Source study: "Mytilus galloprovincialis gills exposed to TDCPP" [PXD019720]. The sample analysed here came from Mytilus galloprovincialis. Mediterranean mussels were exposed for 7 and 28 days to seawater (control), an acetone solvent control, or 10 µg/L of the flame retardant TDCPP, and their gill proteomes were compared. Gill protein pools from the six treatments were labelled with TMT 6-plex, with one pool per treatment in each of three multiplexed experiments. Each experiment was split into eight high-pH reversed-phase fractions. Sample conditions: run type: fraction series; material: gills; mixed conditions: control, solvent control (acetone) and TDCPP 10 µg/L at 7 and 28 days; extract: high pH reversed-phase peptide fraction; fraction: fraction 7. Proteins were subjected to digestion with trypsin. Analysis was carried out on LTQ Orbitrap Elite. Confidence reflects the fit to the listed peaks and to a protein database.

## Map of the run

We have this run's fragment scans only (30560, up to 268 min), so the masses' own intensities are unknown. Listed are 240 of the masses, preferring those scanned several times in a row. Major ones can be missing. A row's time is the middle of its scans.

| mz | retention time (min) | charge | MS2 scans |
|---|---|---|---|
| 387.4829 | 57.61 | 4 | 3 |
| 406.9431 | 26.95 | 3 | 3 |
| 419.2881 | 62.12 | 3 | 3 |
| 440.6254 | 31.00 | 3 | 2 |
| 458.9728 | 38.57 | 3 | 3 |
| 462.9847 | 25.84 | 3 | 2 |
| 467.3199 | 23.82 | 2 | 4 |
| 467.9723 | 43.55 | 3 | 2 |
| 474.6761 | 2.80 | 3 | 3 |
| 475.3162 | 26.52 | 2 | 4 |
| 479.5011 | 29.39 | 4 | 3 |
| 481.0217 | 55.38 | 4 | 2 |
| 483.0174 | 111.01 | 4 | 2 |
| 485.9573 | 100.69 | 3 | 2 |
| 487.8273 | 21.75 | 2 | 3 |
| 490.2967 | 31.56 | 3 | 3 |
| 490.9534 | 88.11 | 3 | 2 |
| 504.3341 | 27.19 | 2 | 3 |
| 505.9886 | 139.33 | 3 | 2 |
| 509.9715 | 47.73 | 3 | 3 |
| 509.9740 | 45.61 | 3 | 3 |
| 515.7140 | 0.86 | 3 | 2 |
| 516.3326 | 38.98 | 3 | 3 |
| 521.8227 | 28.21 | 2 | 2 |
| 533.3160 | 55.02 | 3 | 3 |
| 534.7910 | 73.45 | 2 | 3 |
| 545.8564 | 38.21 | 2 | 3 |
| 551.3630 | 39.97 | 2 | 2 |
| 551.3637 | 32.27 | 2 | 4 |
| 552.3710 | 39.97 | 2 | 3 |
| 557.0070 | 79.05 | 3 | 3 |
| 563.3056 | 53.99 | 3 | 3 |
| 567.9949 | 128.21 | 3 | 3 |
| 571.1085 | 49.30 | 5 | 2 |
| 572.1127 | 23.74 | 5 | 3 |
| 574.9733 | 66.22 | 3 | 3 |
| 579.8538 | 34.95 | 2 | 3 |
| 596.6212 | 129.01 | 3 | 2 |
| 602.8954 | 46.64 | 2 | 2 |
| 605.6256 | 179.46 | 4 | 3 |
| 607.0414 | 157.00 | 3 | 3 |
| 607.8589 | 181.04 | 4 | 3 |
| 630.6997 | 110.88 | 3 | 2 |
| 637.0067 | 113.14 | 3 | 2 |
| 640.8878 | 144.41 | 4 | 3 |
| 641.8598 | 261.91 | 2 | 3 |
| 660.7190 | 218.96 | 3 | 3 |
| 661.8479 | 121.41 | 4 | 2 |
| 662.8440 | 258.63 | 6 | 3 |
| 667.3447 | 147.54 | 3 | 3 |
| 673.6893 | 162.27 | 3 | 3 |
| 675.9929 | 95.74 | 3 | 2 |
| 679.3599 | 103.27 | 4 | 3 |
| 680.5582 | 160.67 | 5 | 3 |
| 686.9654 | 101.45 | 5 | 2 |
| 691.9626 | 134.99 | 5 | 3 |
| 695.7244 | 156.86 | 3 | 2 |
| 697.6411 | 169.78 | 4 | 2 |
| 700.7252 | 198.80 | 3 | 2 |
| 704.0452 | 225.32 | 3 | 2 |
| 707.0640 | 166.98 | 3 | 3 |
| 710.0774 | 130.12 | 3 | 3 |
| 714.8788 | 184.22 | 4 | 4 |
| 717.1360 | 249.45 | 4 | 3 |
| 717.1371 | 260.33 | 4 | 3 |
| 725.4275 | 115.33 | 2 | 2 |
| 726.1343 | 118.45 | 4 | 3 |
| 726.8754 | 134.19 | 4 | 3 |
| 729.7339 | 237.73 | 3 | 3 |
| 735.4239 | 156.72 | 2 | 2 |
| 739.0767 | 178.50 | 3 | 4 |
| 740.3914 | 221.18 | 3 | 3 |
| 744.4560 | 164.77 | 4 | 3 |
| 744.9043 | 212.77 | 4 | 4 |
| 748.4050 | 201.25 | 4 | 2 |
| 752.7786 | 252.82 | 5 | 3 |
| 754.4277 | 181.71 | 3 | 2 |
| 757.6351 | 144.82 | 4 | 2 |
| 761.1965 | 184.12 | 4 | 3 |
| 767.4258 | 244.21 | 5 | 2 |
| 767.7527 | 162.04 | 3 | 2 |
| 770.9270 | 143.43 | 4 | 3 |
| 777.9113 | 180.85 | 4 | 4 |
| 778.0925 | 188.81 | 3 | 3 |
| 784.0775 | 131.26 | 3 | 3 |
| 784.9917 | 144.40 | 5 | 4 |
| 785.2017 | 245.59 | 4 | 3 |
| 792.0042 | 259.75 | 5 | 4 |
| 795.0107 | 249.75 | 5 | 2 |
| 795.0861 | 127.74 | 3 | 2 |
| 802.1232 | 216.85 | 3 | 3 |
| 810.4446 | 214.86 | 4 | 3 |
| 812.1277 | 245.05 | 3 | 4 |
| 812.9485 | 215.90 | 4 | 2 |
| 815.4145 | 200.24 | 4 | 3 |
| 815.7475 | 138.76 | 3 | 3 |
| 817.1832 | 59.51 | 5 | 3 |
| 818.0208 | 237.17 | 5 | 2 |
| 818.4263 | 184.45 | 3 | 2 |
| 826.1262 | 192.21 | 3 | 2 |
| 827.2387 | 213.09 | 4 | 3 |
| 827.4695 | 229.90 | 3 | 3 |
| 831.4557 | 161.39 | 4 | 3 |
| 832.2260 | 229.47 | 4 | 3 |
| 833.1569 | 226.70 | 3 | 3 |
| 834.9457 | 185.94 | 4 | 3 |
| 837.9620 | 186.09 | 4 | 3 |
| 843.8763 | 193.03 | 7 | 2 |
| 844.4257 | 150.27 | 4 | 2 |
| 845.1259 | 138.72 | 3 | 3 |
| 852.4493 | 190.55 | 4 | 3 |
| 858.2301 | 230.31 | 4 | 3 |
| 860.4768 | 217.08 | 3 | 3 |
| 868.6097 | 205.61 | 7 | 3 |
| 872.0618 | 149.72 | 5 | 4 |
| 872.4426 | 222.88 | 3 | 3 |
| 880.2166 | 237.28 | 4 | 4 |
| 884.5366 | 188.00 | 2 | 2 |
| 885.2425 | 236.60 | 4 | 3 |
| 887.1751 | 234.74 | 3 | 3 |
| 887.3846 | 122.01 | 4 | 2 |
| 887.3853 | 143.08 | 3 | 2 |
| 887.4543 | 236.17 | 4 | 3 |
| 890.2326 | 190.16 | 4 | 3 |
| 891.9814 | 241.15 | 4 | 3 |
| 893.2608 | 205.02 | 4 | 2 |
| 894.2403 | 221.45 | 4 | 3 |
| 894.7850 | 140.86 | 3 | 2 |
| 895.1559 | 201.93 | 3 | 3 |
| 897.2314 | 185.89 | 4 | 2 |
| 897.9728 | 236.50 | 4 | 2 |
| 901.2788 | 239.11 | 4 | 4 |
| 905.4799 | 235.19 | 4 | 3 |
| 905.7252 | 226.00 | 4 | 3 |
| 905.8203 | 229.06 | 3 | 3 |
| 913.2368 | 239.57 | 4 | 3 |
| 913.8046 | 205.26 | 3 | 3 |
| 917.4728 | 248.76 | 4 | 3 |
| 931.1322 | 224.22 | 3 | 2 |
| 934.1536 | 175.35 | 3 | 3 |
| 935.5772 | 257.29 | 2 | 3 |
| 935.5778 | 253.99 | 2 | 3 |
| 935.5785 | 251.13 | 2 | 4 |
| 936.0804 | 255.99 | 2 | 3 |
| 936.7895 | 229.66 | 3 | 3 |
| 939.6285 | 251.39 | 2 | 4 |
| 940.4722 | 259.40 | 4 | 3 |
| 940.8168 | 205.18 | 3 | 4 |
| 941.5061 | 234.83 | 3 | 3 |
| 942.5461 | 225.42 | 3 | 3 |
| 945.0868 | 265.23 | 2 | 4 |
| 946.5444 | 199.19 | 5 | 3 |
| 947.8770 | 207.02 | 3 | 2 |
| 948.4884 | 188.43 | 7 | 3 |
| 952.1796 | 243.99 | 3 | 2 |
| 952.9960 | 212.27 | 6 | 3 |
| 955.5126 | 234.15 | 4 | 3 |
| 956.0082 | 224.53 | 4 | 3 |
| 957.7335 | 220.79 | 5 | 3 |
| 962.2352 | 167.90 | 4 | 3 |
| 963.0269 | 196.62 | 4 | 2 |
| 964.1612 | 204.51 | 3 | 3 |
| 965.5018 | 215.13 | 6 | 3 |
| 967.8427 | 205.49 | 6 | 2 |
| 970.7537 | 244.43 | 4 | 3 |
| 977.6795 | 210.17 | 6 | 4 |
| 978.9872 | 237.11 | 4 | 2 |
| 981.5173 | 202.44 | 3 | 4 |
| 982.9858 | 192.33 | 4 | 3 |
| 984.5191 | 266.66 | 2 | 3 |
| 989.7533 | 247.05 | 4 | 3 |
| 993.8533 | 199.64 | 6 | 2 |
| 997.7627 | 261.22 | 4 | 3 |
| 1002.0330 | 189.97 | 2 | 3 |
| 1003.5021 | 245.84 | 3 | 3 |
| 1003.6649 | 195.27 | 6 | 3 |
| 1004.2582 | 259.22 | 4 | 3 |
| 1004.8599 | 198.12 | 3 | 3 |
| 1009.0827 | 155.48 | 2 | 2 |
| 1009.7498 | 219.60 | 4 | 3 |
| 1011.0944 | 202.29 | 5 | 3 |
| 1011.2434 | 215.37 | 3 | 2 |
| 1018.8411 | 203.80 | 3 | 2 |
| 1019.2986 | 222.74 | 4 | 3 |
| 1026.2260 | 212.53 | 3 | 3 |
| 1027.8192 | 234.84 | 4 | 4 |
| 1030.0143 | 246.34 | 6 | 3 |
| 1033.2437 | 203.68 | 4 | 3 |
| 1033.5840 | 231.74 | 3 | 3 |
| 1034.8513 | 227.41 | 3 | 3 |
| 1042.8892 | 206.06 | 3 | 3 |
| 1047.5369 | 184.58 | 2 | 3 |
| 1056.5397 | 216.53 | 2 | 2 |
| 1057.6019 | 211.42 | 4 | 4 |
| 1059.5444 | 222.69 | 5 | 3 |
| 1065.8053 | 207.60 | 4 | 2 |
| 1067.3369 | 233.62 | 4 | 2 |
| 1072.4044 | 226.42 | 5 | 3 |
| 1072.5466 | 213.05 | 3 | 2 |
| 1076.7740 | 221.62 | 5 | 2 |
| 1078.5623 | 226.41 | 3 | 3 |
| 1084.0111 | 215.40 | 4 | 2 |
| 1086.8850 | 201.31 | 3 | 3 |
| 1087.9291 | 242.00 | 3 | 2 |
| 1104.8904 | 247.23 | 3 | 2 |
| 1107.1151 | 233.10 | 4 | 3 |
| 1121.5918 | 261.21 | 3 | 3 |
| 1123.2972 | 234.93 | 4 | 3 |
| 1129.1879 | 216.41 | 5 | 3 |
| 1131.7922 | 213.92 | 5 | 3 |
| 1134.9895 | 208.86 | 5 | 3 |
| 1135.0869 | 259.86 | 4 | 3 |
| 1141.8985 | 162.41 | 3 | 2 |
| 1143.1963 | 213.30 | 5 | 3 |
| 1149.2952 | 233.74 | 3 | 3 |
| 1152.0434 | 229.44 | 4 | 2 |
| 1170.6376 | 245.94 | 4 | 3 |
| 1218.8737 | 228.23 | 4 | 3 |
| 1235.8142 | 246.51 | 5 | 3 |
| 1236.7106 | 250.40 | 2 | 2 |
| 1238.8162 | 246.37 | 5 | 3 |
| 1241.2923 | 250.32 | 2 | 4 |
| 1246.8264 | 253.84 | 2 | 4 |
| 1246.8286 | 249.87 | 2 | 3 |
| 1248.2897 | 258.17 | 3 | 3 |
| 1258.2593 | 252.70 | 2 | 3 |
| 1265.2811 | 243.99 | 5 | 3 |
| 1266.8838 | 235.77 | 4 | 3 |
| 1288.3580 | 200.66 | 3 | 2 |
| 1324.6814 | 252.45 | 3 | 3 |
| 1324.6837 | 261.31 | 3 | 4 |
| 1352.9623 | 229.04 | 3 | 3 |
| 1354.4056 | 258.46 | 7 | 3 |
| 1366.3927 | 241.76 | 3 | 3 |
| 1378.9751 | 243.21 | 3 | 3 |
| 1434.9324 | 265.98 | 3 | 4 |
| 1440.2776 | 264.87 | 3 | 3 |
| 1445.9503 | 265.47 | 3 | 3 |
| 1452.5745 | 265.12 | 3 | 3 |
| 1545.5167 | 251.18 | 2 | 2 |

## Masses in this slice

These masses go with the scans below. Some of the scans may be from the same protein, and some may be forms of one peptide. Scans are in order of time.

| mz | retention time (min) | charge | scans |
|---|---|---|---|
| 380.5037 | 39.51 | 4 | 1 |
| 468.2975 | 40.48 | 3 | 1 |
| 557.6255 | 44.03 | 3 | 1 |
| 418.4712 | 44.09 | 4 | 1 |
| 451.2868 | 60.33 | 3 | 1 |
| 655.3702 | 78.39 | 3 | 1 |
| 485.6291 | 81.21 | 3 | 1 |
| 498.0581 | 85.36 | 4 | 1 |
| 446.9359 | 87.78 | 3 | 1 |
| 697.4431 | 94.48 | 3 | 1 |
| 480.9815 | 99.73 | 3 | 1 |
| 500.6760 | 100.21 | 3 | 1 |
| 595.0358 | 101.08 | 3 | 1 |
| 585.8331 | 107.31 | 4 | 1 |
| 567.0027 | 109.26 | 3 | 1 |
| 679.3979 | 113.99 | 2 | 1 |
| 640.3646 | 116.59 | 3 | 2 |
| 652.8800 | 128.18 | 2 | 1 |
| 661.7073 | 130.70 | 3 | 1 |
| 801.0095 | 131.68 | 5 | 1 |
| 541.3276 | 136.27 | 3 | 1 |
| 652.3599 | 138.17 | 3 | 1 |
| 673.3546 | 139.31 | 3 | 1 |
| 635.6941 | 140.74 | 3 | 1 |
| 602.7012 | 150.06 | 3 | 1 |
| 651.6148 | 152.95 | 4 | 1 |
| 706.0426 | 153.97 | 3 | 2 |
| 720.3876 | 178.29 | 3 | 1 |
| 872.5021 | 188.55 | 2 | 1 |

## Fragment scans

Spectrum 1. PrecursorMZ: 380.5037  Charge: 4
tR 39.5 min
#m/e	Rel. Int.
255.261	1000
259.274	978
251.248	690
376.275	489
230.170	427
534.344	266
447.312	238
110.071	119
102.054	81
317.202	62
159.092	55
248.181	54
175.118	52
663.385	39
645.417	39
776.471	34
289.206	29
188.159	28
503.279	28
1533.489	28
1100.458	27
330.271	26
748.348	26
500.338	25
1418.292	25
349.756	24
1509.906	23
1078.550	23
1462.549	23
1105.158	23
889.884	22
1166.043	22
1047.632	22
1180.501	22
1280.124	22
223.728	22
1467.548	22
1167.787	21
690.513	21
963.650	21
First choice: (+229.16)-K(+229.16)RLESAK(+229.16) [strong, 95%]
Protein: Uncharacterized protein (MGAL_10B018132, A0A8B6GAU2)
Fragment matches: {"y1": 376.275, "y2": 447.312, "y3": 534.344, "y4": 663.385, "y5": 776.471, "Imm-E": 102.054, "tag ion": 230.170}

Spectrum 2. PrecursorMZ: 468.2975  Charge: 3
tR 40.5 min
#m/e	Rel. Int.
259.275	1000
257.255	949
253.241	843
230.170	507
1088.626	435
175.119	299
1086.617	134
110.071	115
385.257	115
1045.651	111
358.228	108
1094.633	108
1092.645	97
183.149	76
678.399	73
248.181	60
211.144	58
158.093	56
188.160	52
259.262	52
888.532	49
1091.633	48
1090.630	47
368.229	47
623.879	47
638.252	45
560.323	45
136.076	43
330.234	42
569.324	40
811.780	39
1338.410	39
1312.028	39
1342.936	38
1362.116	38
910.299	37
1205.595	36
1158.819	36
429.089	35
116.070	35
First choice: (+229.16)-QTTTK(+229.16)PLR [weak, 60%]
Protein: Arf-GAP domain and FG repeats-containing protein 1 (MGAL_10B048868, A0A8B6BJ41), if the peptide is right
Fragment matches: {"y1": 175.119, "y3": 385.257, "y7": 1045.651, "b1": 358.228, "b3": 560.323, "y1-NH3": 158.093, "y3-NH3": 368.229, "a1": 330.234, "tag ion": 230.170}

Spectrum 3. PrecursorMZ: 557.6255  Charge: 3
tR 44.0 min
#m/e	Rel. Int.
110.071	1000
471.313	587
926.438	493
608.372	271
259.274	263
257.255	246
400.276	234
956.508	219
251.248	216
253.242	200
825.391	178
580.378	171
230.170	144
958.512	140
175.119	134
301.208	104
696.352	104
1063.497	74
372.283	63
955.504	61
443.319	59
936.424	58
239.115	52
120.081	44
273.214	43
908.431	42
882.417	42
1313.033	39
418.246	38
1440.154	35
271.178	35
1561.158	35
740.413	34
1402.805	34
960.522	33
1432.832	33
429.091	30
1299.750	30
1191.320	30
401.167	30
First choice: (+229.16)-AVAHHTEC(+57.02)TFIR [very strong, 99%]
Protein: 26S proteasome regulatory subunit T6 (MGAL_10B071667, A0A8B6D762)
Fragment matches: {"y1": 175.119, "y5": 696.352, "y6": 825.391, "y7": 926.438, "y8": 1063.497, "b1": 301.208, "b2": 400.276, "b3": 471.313, "b4": 608.372, "y2-NH3": 271.178, "y3-NH3": 418.246, "y7-H2O": 908.431, "a1": 273.214, "a2": 372.283, "a3": 443.319, "a4": 580.378, "internal-HT": 239.115, "Imm-H": 110.071, "Imm-F": 120.081, "tag ion": 230.170}

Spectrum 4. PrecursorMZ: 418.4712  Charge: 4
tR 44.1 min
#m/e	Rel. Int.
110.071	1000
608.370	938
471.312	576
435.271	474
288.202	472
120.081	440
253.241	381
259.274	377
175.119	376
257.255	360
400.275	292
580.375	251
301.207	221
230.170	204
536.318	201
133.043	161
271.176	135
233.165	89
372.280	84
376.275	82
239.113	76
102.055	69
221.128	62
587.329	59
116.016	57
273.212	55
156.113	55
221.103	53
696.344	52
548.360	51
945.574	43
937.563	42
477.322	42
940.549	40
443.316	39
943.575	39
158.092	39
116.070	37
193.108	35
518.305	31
The same neutral mass as scan 3, at another charge and at about the same time. Shared peaks include scan 3's b1, b2, b3, b4, y1 and y5.
First choice: (+229.16)-AVAHHTEC(+57.02)TFIR [very strong, 99%]
Protein: 26S proteasome regulatory subunit T6 (MGAL_10B071667, A0A8B6D762)
Fragment matches: {"y1": 175.119, "y2": 288.202, "y3": 435.271, "y4": 536.318, "y5": 696.344, "b1": 301.207, "b2": 400.275, "b3": 471.312, "b4": 608.370, "y1-NH3": 158.092, "y2-NH3": 271.176, "y4-H2O": 518.305, "a1": 273.212, "a2": 372.280, "a3": 443.316, "a4": 580.375, "internal-HT-H2O": 221.103, "internal-HT": 239.113, "Imm-E": 102.055, "Imm-H": 110.071, "Imm-F": 120.081, "Imm-C(cam)": 133.043, "tag ion": 230.170}

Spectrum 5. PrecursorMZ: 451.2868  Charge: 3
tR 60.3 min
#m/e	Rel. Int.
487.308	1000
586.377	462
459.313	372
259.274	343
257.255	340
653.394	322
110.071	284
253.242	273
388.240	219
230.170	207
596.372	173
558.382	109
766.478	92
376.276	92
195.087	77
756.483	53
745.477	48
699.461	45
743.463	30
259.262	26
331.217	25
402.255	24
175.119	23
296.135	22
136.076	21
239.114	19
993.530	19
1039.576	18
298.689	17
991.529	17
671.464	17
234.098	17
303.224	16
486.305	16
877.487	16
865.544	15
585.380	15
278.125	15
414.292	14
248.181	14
First choice: (+229.16)-TGVVIGHT(-18.01)K(+229.16) [strong, 90%]
Protein: Profilin (MGAL_10B041021, A0A8B6FT25)
Fragment matches: {"y1": 376.276, "y2": 459.313, "y3": 596.372, "y3++": 298.689, "y4": 653.394, "y5": 766.478, "y6": 865.544, "b1": 331.217, "b2": 388.240, "b3": 487.308, "b4": 586.377, "b5": 699.461, "b6": 756.483, "a1": 303.224, "a4": 558.382, "a5": 671.464, "internal-GH": 195.087, "internal-GHT(-18.01)": 278.125, "Imm-H": 110.071, "tag ion": 230.170}

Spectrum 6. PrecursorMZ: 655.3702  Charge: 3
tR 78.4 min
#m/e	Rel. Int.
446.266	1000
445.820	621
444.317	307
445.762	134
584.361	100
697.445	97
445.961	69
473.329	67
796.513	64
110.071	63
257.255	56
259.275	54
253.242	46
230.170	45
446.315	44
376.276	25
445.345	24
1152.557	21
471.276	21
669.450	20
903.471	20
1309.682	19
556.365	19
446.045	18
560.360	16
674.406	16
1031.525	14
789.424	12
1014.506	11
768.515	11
First choice: (+229.16)-GPSLIVHQNDNSPK(+229.16) [very strong, 99%]
Protein: Arf-GAP domain and FG repeats-containing protein 1 (MGAL_10B048868, A0A8B6BJ41)
Fragment matches: {"y1": 376.276, "y2": 473.329, "y3": 560.360, "y4": 674.406, "y5": 789.424, "y6": 903.471, "y7": 1031.525, "b3": 471.276, "b4": 584.361, "b5": 697.445, "b6": 796.513, "y7-NH3": 1014.506, "a4": 556.365, "a5": 669.450, "a6": 768.515, "Imm-H": 110.071, "tag ion": 230.170}

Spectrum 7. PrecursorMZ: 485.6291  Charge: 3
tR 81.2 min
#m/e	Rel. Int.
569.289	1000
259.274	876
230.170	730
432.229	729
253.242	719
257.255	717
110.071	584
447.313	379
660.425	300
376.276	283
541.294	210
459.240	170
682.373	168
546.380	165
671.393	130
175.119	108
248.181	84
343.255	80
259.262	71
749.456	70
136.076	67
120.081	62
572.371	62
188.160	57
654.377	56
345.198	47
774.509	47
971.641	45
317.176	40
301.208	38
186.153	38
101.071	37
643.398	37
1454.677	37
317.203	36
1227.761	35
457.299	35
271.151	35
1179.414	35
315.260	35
First choice: (+229.16)-SDHLINVAK(+229.16) [very strong, 99%]
Protein: Nuclear pore complex protein Nup205 (MGAL_10B047210, A0A8B6G6A8)
Fragment matches: {"y1": 376.276, "y2": 447.313, "y3": 546.380, "y4": 660.425, "b1": 317.203, "b2": 432.229, "b3": 569.289, "b4": 682.373, "y4-NH3": 643.398, "a3": 541.294, "a4": 654.377, "Imm-H": 110.071, "tag ion": 230.170}

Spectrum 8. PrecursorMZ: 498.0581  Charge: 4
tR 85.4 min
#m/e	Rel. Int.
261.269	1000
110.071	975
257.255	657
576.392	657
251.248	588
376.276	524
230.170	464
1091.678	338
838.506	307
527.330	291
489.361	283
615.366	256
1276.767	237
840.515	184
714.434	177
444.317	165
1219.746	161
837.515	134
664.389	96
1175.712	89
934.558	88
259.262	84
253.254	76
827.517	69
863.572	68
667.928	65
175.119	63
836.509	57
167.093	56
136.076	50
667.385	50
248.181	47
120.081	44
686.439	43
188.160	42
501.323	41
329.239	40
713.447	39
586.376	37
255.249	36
First choice: (+229.16)-K(+229.16)IYIDQGHSIK(+229.16) [very strong, 99%]
Protein: Uncharacterized protein (MGAL_10B040954, A0A8B6HK15)
Fragment matches: {"y1": 376.276, "y2": 489.361, "y3": 576.392, "y4": 713.447, "b3": 863.572, "b5": 1091.678, "b6": 1219.746, "b7": 1276.767, "Imm-H": 110.071, "Imm-Y": 136.076, "tag ion": 230.170}

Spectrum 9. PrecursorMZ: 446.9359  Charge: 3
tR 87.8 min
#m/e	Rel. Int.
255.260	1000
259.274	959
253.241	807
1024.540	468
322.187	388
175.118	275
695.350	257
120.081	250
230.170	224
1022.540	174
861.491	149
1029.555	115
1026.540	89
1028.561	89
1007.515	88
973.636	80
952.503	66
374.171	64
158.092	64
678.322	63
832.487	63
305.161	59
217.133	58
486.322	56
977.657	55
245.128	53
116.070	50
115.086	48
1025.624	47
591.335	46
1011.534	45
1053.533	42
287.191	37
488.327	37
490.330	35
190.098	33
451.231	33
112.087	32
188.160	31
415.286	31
First choice: (+229.16)-GK(+229.16)PFEFR [strong, 90%]
Protein: peptidylprolyl isomerase (MGAL_10B090571, A0A8B6EBJ6)
Fragment matches: {"y1": 175.118, "y2": 322.187, "y3": 451.231, "y5": 695.350, "b1": 287.191, "y1-NH3": 158.092, "y2-NH3": 305.161, "y5-NH3": 678.322, "internal-PFE": 374.171, "Imm-R-NH3": 112.087, "Imm-F": 120.081, "tag ion": 230.170}

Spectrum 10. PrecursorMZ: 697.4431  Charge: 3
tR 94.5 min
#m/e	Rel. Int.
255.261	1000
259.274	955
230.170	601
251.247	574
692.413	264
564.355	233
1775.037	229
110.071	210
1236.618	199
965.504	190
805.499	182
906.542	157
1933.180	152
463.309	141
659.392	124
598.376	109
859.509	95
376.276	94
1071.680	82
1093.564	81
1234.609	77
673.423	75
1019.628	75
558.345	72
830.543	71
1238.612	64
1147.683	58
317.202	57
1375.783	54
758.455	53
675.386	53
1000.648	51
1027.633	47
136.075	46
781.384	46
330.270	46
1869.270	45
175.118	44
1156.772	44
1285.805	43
First choice: K(+229.16)K(+229.16)DLGALTLQTSK(+229.16) [weak, 60%]; or (+229.16)-KK(+229.16)DLGALTLQTSK(+229.16) [very weak, 35%]
Localization is not certain.
Protein: Profilin (MGAL_10B041021, A0A8B6FT25)
Fragment matches (best match): {"y1": 376.276, "y2": 463.309, "y3": 564.355, "y4": 692.413, "y5": 805.499, "y6": 906.542, "y7": 1019.628, "y9": 1147.683, "y11": 1375.783, "b3": 830.543, "b5": 1000.648, "b6": 1071.680, "b8": 1285.805, "y4-NH3": 675.386, "a1": 330.270, "tag ion": 230.170}

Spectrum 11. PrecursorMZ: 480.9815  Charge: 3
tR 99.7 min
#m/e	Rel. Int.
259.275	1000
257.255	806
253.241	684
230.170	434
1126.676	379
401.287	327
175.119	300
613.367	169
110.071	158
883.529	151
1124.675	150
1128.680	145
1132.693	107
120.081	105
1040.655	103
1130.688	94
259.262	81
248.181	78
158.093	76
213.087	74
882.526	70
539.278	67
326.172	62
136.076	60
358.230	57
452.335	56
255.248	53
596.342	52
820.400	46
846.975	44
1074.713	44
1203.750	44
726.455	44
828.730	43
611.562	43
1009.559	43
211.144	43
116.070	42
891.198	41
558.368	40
First choice: (+229.16)-QK(+229.16)LPDLIR [very strong, 99%]
Protein: CNOT1 (MGAL_10B041614, A0A8B6F080)
Fragment matches: {"y1": 175.119, "y3": 401.287, "y5": 613.367, "y6": 726.455, "b1": 358.230, "b5": 1040.655, "y1-NH3": 158.093, "y5-NH3": 596.342, "tag ion": 230.170}

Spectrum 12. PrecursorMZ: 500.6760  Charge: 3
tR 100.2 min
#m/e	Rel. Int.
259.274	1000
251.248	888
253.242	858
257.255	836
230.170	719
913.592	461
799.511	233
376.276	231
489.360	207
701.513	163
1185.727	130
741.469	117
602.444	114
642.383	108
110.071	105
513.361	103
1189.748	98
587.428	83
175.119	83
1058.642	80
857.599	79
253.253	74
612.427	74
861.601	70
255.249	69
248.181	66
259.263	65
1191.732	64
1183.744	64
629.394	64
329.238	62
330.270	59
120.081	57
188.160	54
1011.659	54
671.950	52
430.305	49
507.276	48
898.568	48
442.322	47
First choice: (+229.16)-K(+229.16)PDVLLK(+229.16) [very strong, 99%]
Protein: Mitochondrial proton/calcium exchanger protein (MGAL_10B055056, A0A8B6GYG8)
Fragment matches: {"y1": 376.276, "y2": 489.360, "y3": 602.444, "y4": 701.513, "y6": 913.592, "b1": 587.428, "b3": 799.511, "b4": 898.568, "b5": 1011.659, "tag ion": 230.170}

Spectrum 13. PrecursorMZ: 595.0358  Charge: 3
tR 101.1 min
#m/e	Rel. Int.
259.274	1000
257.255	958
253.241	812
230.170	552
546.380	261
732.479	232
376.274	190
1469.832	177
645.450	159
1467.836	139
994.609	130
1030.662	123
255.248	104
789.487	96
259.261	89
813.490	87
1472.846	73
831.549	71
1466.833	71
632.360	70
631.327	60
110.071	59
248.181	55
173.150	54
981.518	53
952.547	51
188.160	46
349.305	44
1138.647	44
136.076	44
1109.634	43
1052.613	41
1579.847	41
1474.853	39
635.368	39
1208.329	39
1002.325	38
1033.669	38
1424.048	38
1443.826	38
First choice: (+229.16)-SK(+229.16)DYVSVGLK(+229.16) [very strong, 99%]
Protein: Heparan sulfate proteoglycan 2 (Perlecan) (MGAL_10B066868, A0A8B6E7A6)
Fragment matches: {"y1": 376.274, "y3": 546.380, "y4": 645.450, "y5": 732.479, "y6": 831.549, "y7": 994.609, "y8": 1109.634, "b3": 789.487, "b4": 952.547, "b6": 1138.647, "Imm-Y": 136.076, "tag ion": 230.170}

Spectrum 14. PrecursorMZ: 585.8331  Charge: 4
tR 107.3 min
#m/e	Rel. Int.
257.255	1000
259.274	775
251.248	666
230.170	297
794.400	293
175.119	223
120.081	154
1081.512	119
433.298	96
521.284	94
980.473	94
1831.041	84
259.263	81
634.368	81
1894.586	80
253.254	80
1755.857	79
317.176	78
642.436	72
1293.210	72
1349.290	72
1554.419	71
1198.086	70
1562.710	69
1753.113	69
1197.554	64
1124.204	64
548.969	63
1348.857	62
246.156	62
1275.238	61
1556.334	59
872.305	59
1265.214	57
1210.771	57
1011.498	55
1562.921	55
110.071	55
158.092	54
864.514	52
First choice: (+229.16)-K(+229.16)AEK(+229.16)DTWC(+57.02)LQFAR [very strong, 99%]
Protein: Proline iminopeptidase (MGAL_10B006652, A0A8B6FIV8)
Fragment matches: {"y1": 175.119, "y2": 246.156, "y4": 521.284, "y5": 634.368, "y6": 794.400, "y7": 980.473, "y1-NH3": 158.092, "Imm-F": 120.081, "tag ion": 230.170}

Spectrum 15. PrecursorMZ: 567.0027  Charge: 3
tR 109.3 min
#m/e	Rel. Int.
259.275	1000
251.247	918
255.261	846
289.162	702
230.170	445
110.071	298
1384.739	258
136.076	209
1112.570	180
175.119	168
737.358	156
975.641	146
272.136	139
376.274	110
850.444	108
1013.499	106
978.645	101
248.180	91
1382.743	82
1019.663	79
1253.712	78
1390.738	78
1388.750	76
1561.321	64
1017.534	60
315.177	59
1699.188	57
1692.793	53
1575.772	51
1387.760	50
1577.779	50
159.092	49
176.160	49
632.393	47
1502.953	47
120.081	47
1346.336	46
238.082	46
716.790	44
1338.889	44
First choice: (+229.16)-K(+229.16)VYLGLYDNR [very strong, 99%]
Protein: Arf-GAP domain and FG repeats-containing protein 1 (MGAL_10B048868, A0A8B6BJ41)
Fragment matches: {"y1": 175.119, "y2": 289.162, "y6": 737.358, "y7": 850.444, "y8": 1013.499, "y9": 1112.570, "b5": 1019.663, "y2-NH3": 272.136, "Imm-Y": 136.076, "tag ion": 230.170}

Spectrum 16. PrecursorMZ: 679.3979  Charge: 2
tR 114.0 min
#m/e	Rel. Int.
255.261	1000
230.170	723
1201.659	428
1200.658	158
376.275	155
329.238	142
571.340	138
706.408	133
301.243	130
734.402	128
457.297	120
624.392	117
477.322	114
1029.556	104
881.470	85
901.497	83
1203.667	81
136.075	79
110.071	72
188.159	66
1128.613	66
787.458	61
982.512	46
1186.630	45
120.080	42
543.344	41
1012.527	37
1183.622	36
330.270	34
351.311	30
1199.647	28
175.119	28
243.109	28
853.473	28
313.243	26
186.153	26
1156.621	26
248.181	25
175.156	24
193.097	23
First choice: (+229.16)-VQNYFTK(+229.16) [very strong, 99%]
Protein: Uncharacterized protein (MGAL_10B018132, A0A8B6GAU2)
Fragment matches: {"y1": 376.275, "y2": 477.322, "y3": 624.392, "y4": 787.458, "y5": 901.497, "y6": 1029.556, "b1": 329.238, "b2": 457.297, "b3": 571.340, "b4": 734.402, "b5": 881.470, "b6": 982.512, "y6-NH3": 1012.527, "a1": 301.243, "a3": 543.344, "a4": 706.408, "a5": 853.473, "Imm-F": 120.080, "Imm-Y": 136.075, "tag ion": 230.170}

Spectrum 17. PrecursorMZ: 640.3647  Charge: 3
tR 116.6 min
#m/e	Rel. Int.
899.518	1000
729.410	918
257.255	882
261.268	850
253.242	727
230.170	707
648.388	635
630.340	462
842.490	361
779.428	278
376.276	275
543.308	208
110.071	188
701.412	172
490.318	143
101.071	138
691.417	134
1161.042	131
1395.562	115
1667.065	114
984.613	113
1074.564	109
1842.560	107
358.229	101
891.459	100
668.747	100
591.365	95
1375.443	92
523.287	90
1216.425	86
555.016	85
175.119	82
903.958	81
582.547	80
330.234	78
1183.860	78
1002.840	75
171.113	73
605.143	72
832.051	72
First choice: (+229.16)-QGQSVIGLQMGTNK(+229.16) [very strong, 99%]
Protein: Transgelin (MGAL_10B074503, A0A8B6CWL2)
Fragment matches: {"y1": 376.276, "y2": 490.318, "y3": 591.365, "y4": 648.388, "y5": 779.428, "b1": 358.229, "b3": 543.308, "b4": 630.340, "b5": 729.410, "b6": 842.490, "b7": 899.518, "a1": 330.234, "a5": 701.412, "internal-IG": 171.113, "Imm-Q": 101.071, "tag ion": 230.170}

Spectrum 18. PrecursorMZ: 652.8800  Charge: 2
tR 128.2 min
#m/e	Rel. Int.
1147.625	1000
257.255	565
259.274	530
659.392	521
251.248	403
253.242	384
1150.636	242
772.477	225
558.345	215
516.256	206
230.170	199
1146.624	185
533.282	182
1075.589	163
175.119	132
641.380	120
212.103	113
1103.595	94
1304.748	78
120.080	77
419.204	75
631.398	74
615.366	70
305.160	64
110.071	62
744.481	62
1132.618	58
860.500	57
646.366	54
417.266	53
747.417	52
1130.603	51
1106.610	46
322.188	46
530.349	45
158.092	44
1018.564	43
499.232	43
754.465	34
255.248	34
First choice: (+229.16)-GGTLTIPNFR [very strong, 99%]
Protein: Heparan sulfate proteoglycan 2 (Perlecan) (MGAL_10B066868, A0A8B6E7A6)
Fragment matches: {"y1": 175.119, "y2": 322.188, "y4": 533.282, "y5": 646.366, "y6": 747.417, "y7": 860.500, "y9": 1018.564, "b4": 558.345, "b5": 659.392, "b6": 772.477, "y1-NH3": 158.092, "y2-NH3": 305.160, "y3-NH3": 419.204, "y4-NH3": 516.256, "b5-H2O": 641.380, "b6-H2O": 754.465, "a3": 417.266, "a4": 530.349, "a5": 631.398, "a6": 744.481, "prec": 1304.748, "Imm-F": 120.080, "tag ion": 230.170}

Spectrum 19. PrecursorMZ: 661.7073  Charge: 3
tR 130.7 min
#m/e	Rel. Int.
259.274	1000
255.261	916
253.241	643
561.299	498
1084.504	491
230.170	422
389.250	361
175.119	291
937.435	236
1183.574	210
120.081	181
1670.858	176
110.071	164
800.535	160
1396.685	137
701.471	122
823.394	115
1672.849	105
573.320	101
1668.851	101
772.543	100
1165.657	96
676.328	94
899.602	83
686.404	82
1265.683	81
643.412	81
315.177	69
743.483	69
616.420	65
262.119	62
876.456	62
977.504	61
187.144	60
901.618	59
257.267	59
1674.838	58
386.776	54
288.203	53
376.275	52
First choice: (+229.16)-K(+229.16)NVVFNFDGDTLR [very strong, 99%]
Protein: Uncharacterized protein (MGAL_10B064534, A0A8B6EUQ5)
Fragment matches: {"y1": 175.119, "y2": 288.203, "y3": 389.250, "y5": 561.299, "y6": 676.328, "y7": 823.394, "y8": 937.435, "y9": 1084.504, "y10": 1183.574, "y12": 1396.685, "b2": 701.471, "b3": 800.535, "b4": 899.602, "a3": 772.543, "internal-FN": 262.119, "Imm-F": 120.081, "tag ion": 230.170}

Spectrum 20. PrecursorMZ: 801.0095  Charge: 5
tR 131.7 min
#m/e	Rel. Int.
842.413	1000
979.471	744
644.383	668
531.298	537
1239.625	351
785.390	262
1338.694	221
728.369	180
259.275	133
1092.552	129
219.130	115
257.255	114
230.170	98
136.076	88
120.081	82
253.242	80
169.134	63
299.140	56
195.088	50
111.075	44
First choice: (+229.16)-VSDLHSIYYEESGNK(+229.16)N(+0.98)GNPVVFIHGGPGGGTSPR [moderate, 65%]; or (+229.16)-VSDLHSIYYEESGN(+0.98)K(+229.16)NGNPVVFIHGGPGGGTSPR [very weak, 15%]; or (+229.16)-VSDLHSIYYEESGNK(+229.16)NGN(+0.98)PVVFIHGGPGGGTSPR [very weak, 10%]
Protein: Proline iminopeptidase (MGAL_10B006652, A0A8B6FIV8)
Fragment matches (best match): {"y8": 728.369, "y9": 785.390, "y10": 842.413, "y11": 979.471, "y12": 1092.552, "y13": 1239.625, "y14": 1338.694, "b3": 531.298, "b4": 644.383, "internal-HG": 195.088, "Imm-F": 120.081, "Imm-Y": 136.076, "tag ion": 230.170}

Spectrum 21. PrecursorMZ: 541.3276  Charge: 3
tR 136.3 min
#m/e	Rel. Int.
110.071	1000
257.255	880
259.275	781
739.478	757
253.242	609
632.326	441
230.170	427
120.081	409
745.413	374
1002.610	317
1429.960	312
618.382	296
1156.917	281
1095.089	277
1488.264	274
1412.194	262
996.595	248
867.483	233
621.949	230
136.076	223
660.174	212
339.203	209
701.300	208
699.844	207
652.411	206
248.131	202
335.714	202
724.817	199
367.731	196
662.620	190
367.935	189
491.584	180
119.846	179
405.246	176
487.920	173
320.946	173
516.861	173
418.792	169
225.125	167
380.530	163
First choice: none found

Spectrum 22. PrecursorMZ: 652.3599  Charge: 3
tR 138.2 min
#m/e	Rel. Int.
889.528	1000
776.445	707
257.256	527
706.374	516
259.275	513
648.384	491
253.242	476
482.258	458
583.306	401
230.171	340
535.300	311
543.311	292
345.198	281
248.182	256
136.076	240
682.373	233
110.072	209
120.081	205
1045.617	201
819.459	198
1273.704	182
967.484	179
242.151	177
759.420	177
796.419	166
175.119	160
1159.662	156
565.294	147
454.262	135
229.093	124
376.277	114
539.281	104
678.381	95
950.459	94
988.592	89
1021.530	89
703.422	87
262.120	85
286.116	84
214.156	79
First choice: (+229.16)-DHTVNNGVLQIFNVR [very strong, 99%]
Protein: Heparan sulfate proteoglycan 2 (Perlecan) (MGAL_10B066868, A0A8B6E7A6)
Fragment matches: {"y1": 175.119, "y4": 535.300, "y5": 648.384, "y6": 776.445, "y7": 889.528, "y8": 988.592, "y9": 1045.617, "y10": 1159.662, "y11": 1273.704, "b1": 345.198, "b2": 482.258, "b3": 583.306, "b4": 682.373, "b5": 796.419, "b7": 967.484, "y6-NH3": 759.420, "y12-NH3++": 678.381, "b3-H2O": 565.294, "b7-NH3": 950.459, "a2": 454.262, "internal-LQ-CO": 214.156, "internal-NN": 229.093, "internal-LQ": 242.151, "internal-FN": 262.120, "internal-NNG": 286.116, "Imm-H": 110.072, "Imm-F": 120.081, "tag ion": 230.171}

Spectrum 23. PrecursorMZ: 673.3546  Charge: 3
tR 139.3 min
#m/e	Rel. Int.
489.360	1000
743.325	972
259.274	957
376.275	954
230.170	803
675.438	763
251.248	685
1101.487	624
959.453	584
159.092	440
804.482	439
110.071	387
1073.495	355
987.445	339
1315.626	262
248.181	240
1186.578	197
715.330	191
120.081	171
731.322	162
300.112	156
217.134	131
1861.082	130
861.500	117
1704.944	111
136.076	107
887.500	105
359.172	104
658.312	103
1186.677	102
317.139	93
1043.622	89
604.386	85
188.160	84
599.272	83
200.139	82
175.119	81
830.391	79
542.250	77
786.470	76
First choice: C(+57.02)RPQGSGPFNIEWLK(+229.16) [very strong, 99%]
Protein: Heparan sulfate proteoglycan 2 (Perlecan) (MGAL_10B066868, A0A8B6E7A6)
Fragment matches: {"y1": 376.275, "y2": 489.360, "y3": 675.438, "y4": 804.482, "b2": 317.139, "b4": 542.250, "b5": 599.272, "b7": 743.325, "b9": 987.445, "b10": 1101.487, "y4-H2O": 786.470, "b2-NH3": 300.112, "a7": 715.330, "a9": 959.453, "a10": 1073.495, "internal-PFN": 359.172, "Imm-F": 120.081, "Imm-W": 159.092, "tag ion": 230.170}

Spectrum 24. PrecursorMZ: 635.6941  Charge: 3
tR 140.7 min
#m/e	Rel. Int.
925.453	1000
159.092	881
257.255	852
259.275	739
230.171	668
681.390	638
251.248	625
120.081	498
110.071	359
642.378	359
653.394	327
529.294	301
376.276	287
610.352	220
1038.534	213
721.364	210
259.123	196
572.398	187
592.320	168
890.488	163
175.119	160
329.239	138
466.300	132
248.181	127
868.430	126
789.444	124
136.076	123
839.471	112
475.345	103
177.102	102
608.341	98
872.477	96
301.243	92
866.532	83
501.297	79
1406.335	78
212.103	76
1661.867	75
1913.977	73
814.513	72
First choice: (+229.16)-GGNAIFTMPNTPVK(+229.16) [very strong, 99%]
Protein: Sulfide:quinone oxidoreductase, mitochondrial (MGAL_10B058865, A0A8B6HA03)
Fragment matches: {"y1": 376.276, "y2": 475.345, "y3": 572.398, "b4": 529.294, "b5": 642.378, "b6": 789.444, "b7": 890.488, "y6-H2O": 866.532, "b7-H2O": 872.477, "a4": 501.297, "Imm-F": 120.081, "tag ion": 230.171}

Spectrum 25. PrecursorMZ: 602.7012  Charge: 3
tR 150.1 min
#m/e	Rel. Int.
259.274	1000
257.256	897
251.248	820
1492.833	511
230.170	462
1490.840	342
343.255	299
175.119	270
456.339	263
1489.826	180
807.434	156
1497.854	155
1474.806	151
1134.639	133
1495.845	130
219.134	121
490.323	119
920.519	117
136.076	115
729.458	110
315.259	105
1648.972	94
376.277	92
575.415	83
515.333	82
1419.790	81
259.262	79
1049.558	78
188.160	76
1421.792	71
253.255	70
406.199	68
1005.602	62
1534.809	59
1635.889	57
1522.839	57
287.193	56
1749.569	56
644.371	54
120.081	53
First choice: (+229.16)-GLK(+229.16)EIYEVLQR [strong, 90%]
Protein: EH domain-containing protein 1 (MGAL_10B084534, A0A8B6D865)
Fragment matches: {"y1": 175.119, "y4": 515.333, "y5": 644.371, "y6": 807.434, "y7": 920.519, "y8": 1049.558, "b1": 287.193, "Imm-Y": 136.076, "tag ion": 230.170}

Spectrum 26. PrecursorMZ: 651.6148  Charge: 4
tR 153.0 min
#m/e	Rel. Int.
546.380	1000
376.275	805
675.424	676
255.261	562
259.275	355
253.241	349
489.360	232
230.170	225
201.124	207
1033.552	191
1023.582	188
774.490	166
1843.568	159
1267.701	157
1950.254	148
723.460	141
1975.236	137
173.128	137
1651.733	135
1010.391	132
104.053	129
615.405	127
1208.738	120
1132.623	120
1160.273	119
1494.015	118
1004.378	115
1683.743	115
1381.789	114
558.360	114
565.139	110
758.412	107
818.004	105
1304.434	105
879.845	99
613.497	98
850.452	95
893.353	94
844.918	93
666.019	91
First choice: (+229.16)-SK(+229.16)DFSPFMSSGVTVEGIK(+229.16) [strong, 90%]
Protein: Profilin (MGAL_10B041021, A0A8B6FT25)
Fragment matches: {"y1": 376.275, "y2": 489.360, "y3": 546.380, "y4": 675.424, "y5": 774.490, "b5": 1023.582, "b7": 1267.701, "internal-VT-CO": 173.128, "internal-VT": 201.124, "Imm-M": 104.053, "tag ion": 230.170}

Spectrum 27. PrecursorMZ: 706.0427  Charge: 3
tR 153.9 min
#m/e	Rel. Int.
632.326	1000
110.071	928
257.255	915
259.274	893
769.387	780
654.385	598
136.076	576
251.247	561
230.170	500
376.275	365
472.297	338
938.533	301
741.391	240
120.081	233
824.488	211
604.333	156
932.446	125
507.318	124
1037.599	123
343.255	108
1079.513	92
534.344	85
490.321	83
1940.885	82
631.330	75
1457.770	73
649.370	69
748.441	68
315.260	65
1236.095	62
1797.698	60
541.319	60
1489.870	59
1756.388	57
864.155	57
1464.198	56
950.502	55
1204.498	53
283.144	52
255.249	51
First choice: (+229.16)-IEC(+57.02)HYFVNGIFMK(+229.16) [very strong, 99%]
Protein: Proline iminopeptidase (MGAL_10B006652, A0A8B6FIV8)
Fragment matches: {"y1": 376.275, "y2": 507.318, "y3": 654.385, "y5": 824.488, "y6": 938.533, "y7": 1037.599, "b1": 343.255, "b2": 472.297, "b3": 632.326, "b4": 769.387, "b5": 932.446, "b6": 1079.513, "a1": 315.260, "a3": 604.333, "a4": 741.391, "Imm-H": 110.071, "Imm-F": 120.081, "Imm-Y": 136.076, "tag ion": 230.170}

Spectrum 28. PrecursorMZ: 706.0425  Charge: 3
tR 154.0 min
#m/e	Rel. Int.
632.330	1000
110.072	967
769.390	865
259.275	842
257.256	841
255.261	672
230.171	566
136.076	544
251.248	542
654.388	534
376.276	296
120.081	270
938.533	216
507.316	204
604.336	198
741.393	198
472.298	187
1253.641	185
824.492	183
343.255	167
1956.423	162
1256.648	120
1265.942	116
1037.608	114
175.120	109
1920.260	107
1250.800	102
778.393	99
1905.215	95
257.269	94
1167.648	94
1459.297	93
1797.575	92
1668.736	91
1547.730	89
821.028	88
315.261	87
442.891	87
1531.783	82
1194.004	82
The same precursor as scan 27 and at about the same time. Shared peaks include scan 27's b3, b4, y1, y2, y3, y5, y6 and y7.
First choice: (+229.16)-IEC(+57.02)HYFVNGIFMK(+229.16) [very strong, 99%]
Protein: Proline iminopeptidase (MGAL_10B006652, A0A8B6FIV8)
Fragment matches: {"y1": 376.276, "y2": 507.316, "y3": 654.388, "y5": 824.492, "y6": 938.533, "y7": 1037.608, "b1": 343.255, "b2": 472.298, "b3": 632.330, "b4": 769.390, "y8-NH3": 1167.648, "a1": 315.261, "a3": 604.336, "a4": 741.393, "Imm-H": 110.072, "Imm-F": 120.081, "Imm-Y": 136.076, "tag ion": 230.171}

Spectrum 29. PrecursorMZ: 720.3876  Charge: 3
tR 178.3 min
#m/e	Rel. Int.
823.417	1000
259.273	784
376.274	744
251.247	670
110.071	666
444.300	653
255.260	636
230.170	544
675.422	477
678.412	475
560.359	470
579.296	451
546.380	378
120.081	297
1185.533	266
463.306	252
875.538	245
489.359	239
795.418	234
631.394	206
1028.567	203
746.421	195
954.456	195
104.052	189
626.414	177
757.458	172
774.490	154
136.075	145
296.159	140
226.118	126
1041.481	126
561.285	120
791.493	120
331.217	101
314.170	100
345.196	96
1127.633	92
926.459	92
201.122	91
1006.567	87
Relative to scan 26, this peptide measures about 444.29 Da lighter. The peaks in common include scan 26's y1, y2, y3, y4 and y5. Shifted by that mass: that scan's b5 to 579.296 (b3 here), b7 to 823.417 (b5 here).
First choice: (+229.16)-DFSPFMSSGVTVEGIK(+229.16) [very strong, 99%]
Protein: Profilin (MGAL_10B041021, A0A8B6FT25)
Fragment matches: {"y1": 376.274, "y2": 489.359, "y3": 546.380, "y4": 675.422, "y5": 774.490, "y6": 875.538, "b1": 345.196, "b3": 579.296, "b5": 823.417, "b6": 954.456, "b7": 1041.481, "b9": 1185.533, "y5-NH3": 757.458, "b3-H2O": 561.285, "a5": 795.418, "a6": 926.459, "internal-VT": 201.122, "Imm-M": 104.052, "Imm-F": 120.081, "tag ion": 230.170}

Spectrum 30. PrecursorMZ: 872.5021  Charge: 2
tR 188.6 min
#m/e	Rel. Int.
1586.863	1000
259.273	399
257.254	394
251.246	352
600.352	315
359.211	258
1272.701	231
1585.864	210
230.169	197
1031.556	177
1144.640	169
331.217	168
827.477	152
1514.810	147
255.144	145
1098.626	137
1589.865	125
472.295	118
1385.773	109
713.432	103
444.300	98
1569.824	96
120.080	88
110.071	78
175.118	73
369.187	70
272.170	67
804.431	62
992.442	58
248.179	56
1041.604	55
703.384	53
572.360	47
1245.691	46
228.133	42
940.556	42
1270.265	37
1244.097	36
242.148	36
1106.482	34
First choice: (+229.16)-EIQINLTGFLNPR [very strong, 99%]
Protein: Serine/arginine repetitive matrix protein 1 (MGAL_10B012013, A0A8B6ER72)
Fragment matches: {"y1": 175.118, "y2": 272.170, "y6": 703.384, "y7": 804.431, "y9": 1031.556, "y10": 1144.640, "y11": 1272.701, "y12": 1385.773, "b1": 359.211, "b2": 472.295, "b3": 600.352, "b4": 713.432, "b5": 827.477, "b6": 940.556, "b7": 1041.604, "b8": 1098.626, "b9": 1245.691, "y2-NH3": 255.144, "y3-NH3": 369.187, "a1": 331.217, "a2": 444.300, "a3": 572.360, "internal-IN": 228.133, "internal-IQ": 242.148, "Imm-F": 120.080, "tag ion": 230.169}

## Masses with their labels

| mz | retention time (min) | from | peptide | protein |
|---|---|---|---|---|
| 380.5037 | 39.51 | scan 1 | (+229.16)-K(+229.16)RLESAK(+229.16) | Uncharacterized protein (A0A8B6GAU2) |
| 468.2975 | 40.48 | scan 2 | (+229.16)-QTTTK(+229.16)PLR (uncertain) | Arf-GAP domain and FG repeats-containing protein 1 (A0A8B6BJ41), if the peptide is right |
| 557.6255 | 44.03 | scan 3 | (+229.16)-AVAHHTEC(+57.02)TFIR | 26S proteasome regulatory subunit T6 (A0A8B6D762) |
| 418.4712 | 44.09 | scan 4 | (+229.16)-AVAHHTEC(+57.02)TFIR | 26S proteasome regulatory subunit T6 (A0A8B6D762) |
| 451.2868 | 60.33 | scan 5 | (+229.16)-TGVVIGHT(-18.01)K(+229.16) | Profilin (A0A8B6FT25) |
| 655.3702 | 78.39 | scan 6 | (+229.16)-GPSLIVHQNDNSPK(+229.16) | Arf-GAP domain and FG repeats-containing protein 1 (A0A8B6BJ41) |
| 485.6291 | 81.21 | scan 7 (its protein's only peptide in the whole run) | (+229.16)-SDHLINVAK(+229.16) | Nuclear pore complex protein Nup205 (A0A8B6G6A8) (rests on one peptide) |
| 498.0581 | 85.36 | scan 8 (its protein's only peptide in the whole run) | (+229.16)-K(+229.16)IYIDQGHSIK(+229.16) | Uncharacterized protein (A0A8B6HK15) (rests on one peptide) |
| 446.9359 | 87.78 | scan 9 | (+229.16)-GK(+229.16)PFEFR | peptidylprolyl isomerase (A0A8B6EBJ6) |
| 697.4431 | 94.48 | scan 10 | K(+229.16)K(+229.16)DLGALTLQTSK(+229.16) (site uncertain) | Profilin (A0A8B6FT25) |
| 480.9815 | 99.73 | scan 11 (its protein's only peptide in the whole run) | (+229.16)-QK(+229.16)LPDLIR | CNOT1 (A0A8B6F080) (rests on one peptide) |
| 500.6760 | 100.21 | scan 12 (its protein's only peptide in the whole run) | (+229.16)-K(+229.16)PDVLLK(+229.16) | Mitochondrial proton/calcium exchanger protein (A0A8B6GYG8) (rests on one peptide) |
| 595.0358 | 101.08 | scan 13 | (+229.16)-SK(+229.16)DYVSVGLK(+229.16) | Heparan sulfate proteoglycan 2 (Perlecan) (A0A8B6E7A6) |
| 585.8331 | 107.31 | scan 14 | (+229.16)-K(+229.16)AEK(+229.16)DTWC(+57.02)LQFAR | Proline iminopeptidase (A0A8B6FIV8) |
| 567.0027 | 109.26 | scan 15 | (+229.16)-K(+229.16)VYLGLYDNR | Arf-GAP domain and FG repeats-containing protein 1 (A0A8B6BJ41) |
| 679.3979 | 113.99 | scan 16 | (+229.16)-VQNYFTK(+229.16) | Uncharacterized protein (A0A8B6GAU2) |
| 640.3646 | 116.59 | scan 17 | (+229.16)-QGQSVIGLQMGTNK(+229.16) | Transgelin (A0A8B6CWL2) |
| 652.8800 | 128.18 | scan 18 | (+229.16)-GGTLTIPNFR | Heparan sulfate proteoglycan 2 (Perlecan) (A0A8B6E7A6) |
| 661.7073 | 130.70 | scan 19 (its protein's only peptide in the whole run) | (+229.16)-K(+229.16)NVVFNFDGDTLR | Uncharacterized protein (A0A8B6EUQ5) (rests on one peptide) |
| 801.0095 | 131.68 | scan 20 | (+229.16)-VSDLHSIYYEESGNK(+229.16)N(+0.98)GNPVVFIHGGPGGGTSPR (uncertain) | Proline iminopeptidase (A0A8B6FIV8) |
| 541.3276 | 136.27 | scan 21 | unlabelled | - |
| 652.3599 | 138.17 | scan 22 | (+229.16)-DHTVNNGVLQIFNVR | Heparan sulfate proteoglycan 2 (Perlecan) (A0A8B6E7A6) |
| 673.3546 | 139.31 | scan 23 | C(+57.02)RPQGSGPFNIEWLK(+229.16) | Heparan sulfate proteoglycan 2 (Perlecan) (A0A8B6E7A6) |
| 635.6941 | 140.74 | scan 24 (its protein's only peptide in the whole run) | (+229.16)-GGNAIFTMPNTPVK(+229.16) | Sulfide:quinone oxidoreductase, mitochondrial (A0A8B6HA03) (rests on one peptide) |
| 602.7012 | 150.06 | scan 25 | (+229.16)-GLK(+229.16)EIYEVLQR | EH domain-containing protein 1 (A0A8B6D865) |
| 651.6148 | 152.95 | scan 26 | (+229.16)-SK(+229.16)DFSPFMSSGVTVEGIK(+229.16) | Profilin (A0A8B6FT25) |
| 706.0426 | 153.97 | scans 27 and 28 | (+229.16)-IEC(+57.02)HYFVNGIFMK(+229.16) | Proline iminopeptidase (A0A8B6FIV8) |
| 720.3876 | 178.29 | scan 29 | (+229.16)-DFSPFMSSGVTVEGIK(+229.16) | Profilin (A0A8B6FT25) |
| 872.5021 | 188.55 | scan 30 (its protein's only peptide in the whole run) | (+229.16)-EIQINLTGFLNPR | Serine/arginine repetitive matrix protein 1 (A0A8B6ER72) (rests on one peptide) |

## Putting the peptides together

- Scans 1 and 16: 2 peptides of Uncharacterized protein (MGAL_10B018132, A0A8B6GAU2). These scans cover residues 128-134 and 282-288 of its 457 residues.
- Scans 5, 10, 26 and 29: 4 peptides of Profilin (MGAL_10B041021, A0A8B6FT25). These scans cover residues 61-78 and 94-115 of its 139 residues.
- Scans 6 and 15: 2 peptides of Arf-GAP domain and FG repeats-containing protein 1 (MGAL_10B048868, A0A8B6BJ41). These scans cover residues 90-99 and 162-175 of its 665 residues. Scan 2 may belong here too.
- Scans 13, 18, 22 and 23: 4 peptides of Heparan sulfate proteoglycan 2 (Perlecan) (MGAL_10B066868, A0A8B6E7A6). These scans cover residues 583-592, 643-657, 753-767 and 1574-1583 of its 1704 residues.
- Scans 14, 20, 27 and 28: 3 peptides of Proline iminopeptidase (MGAL_10B006652, A0A8B6FIV8). These scans cover residues 21-54 and 219-244 of its 318 residues.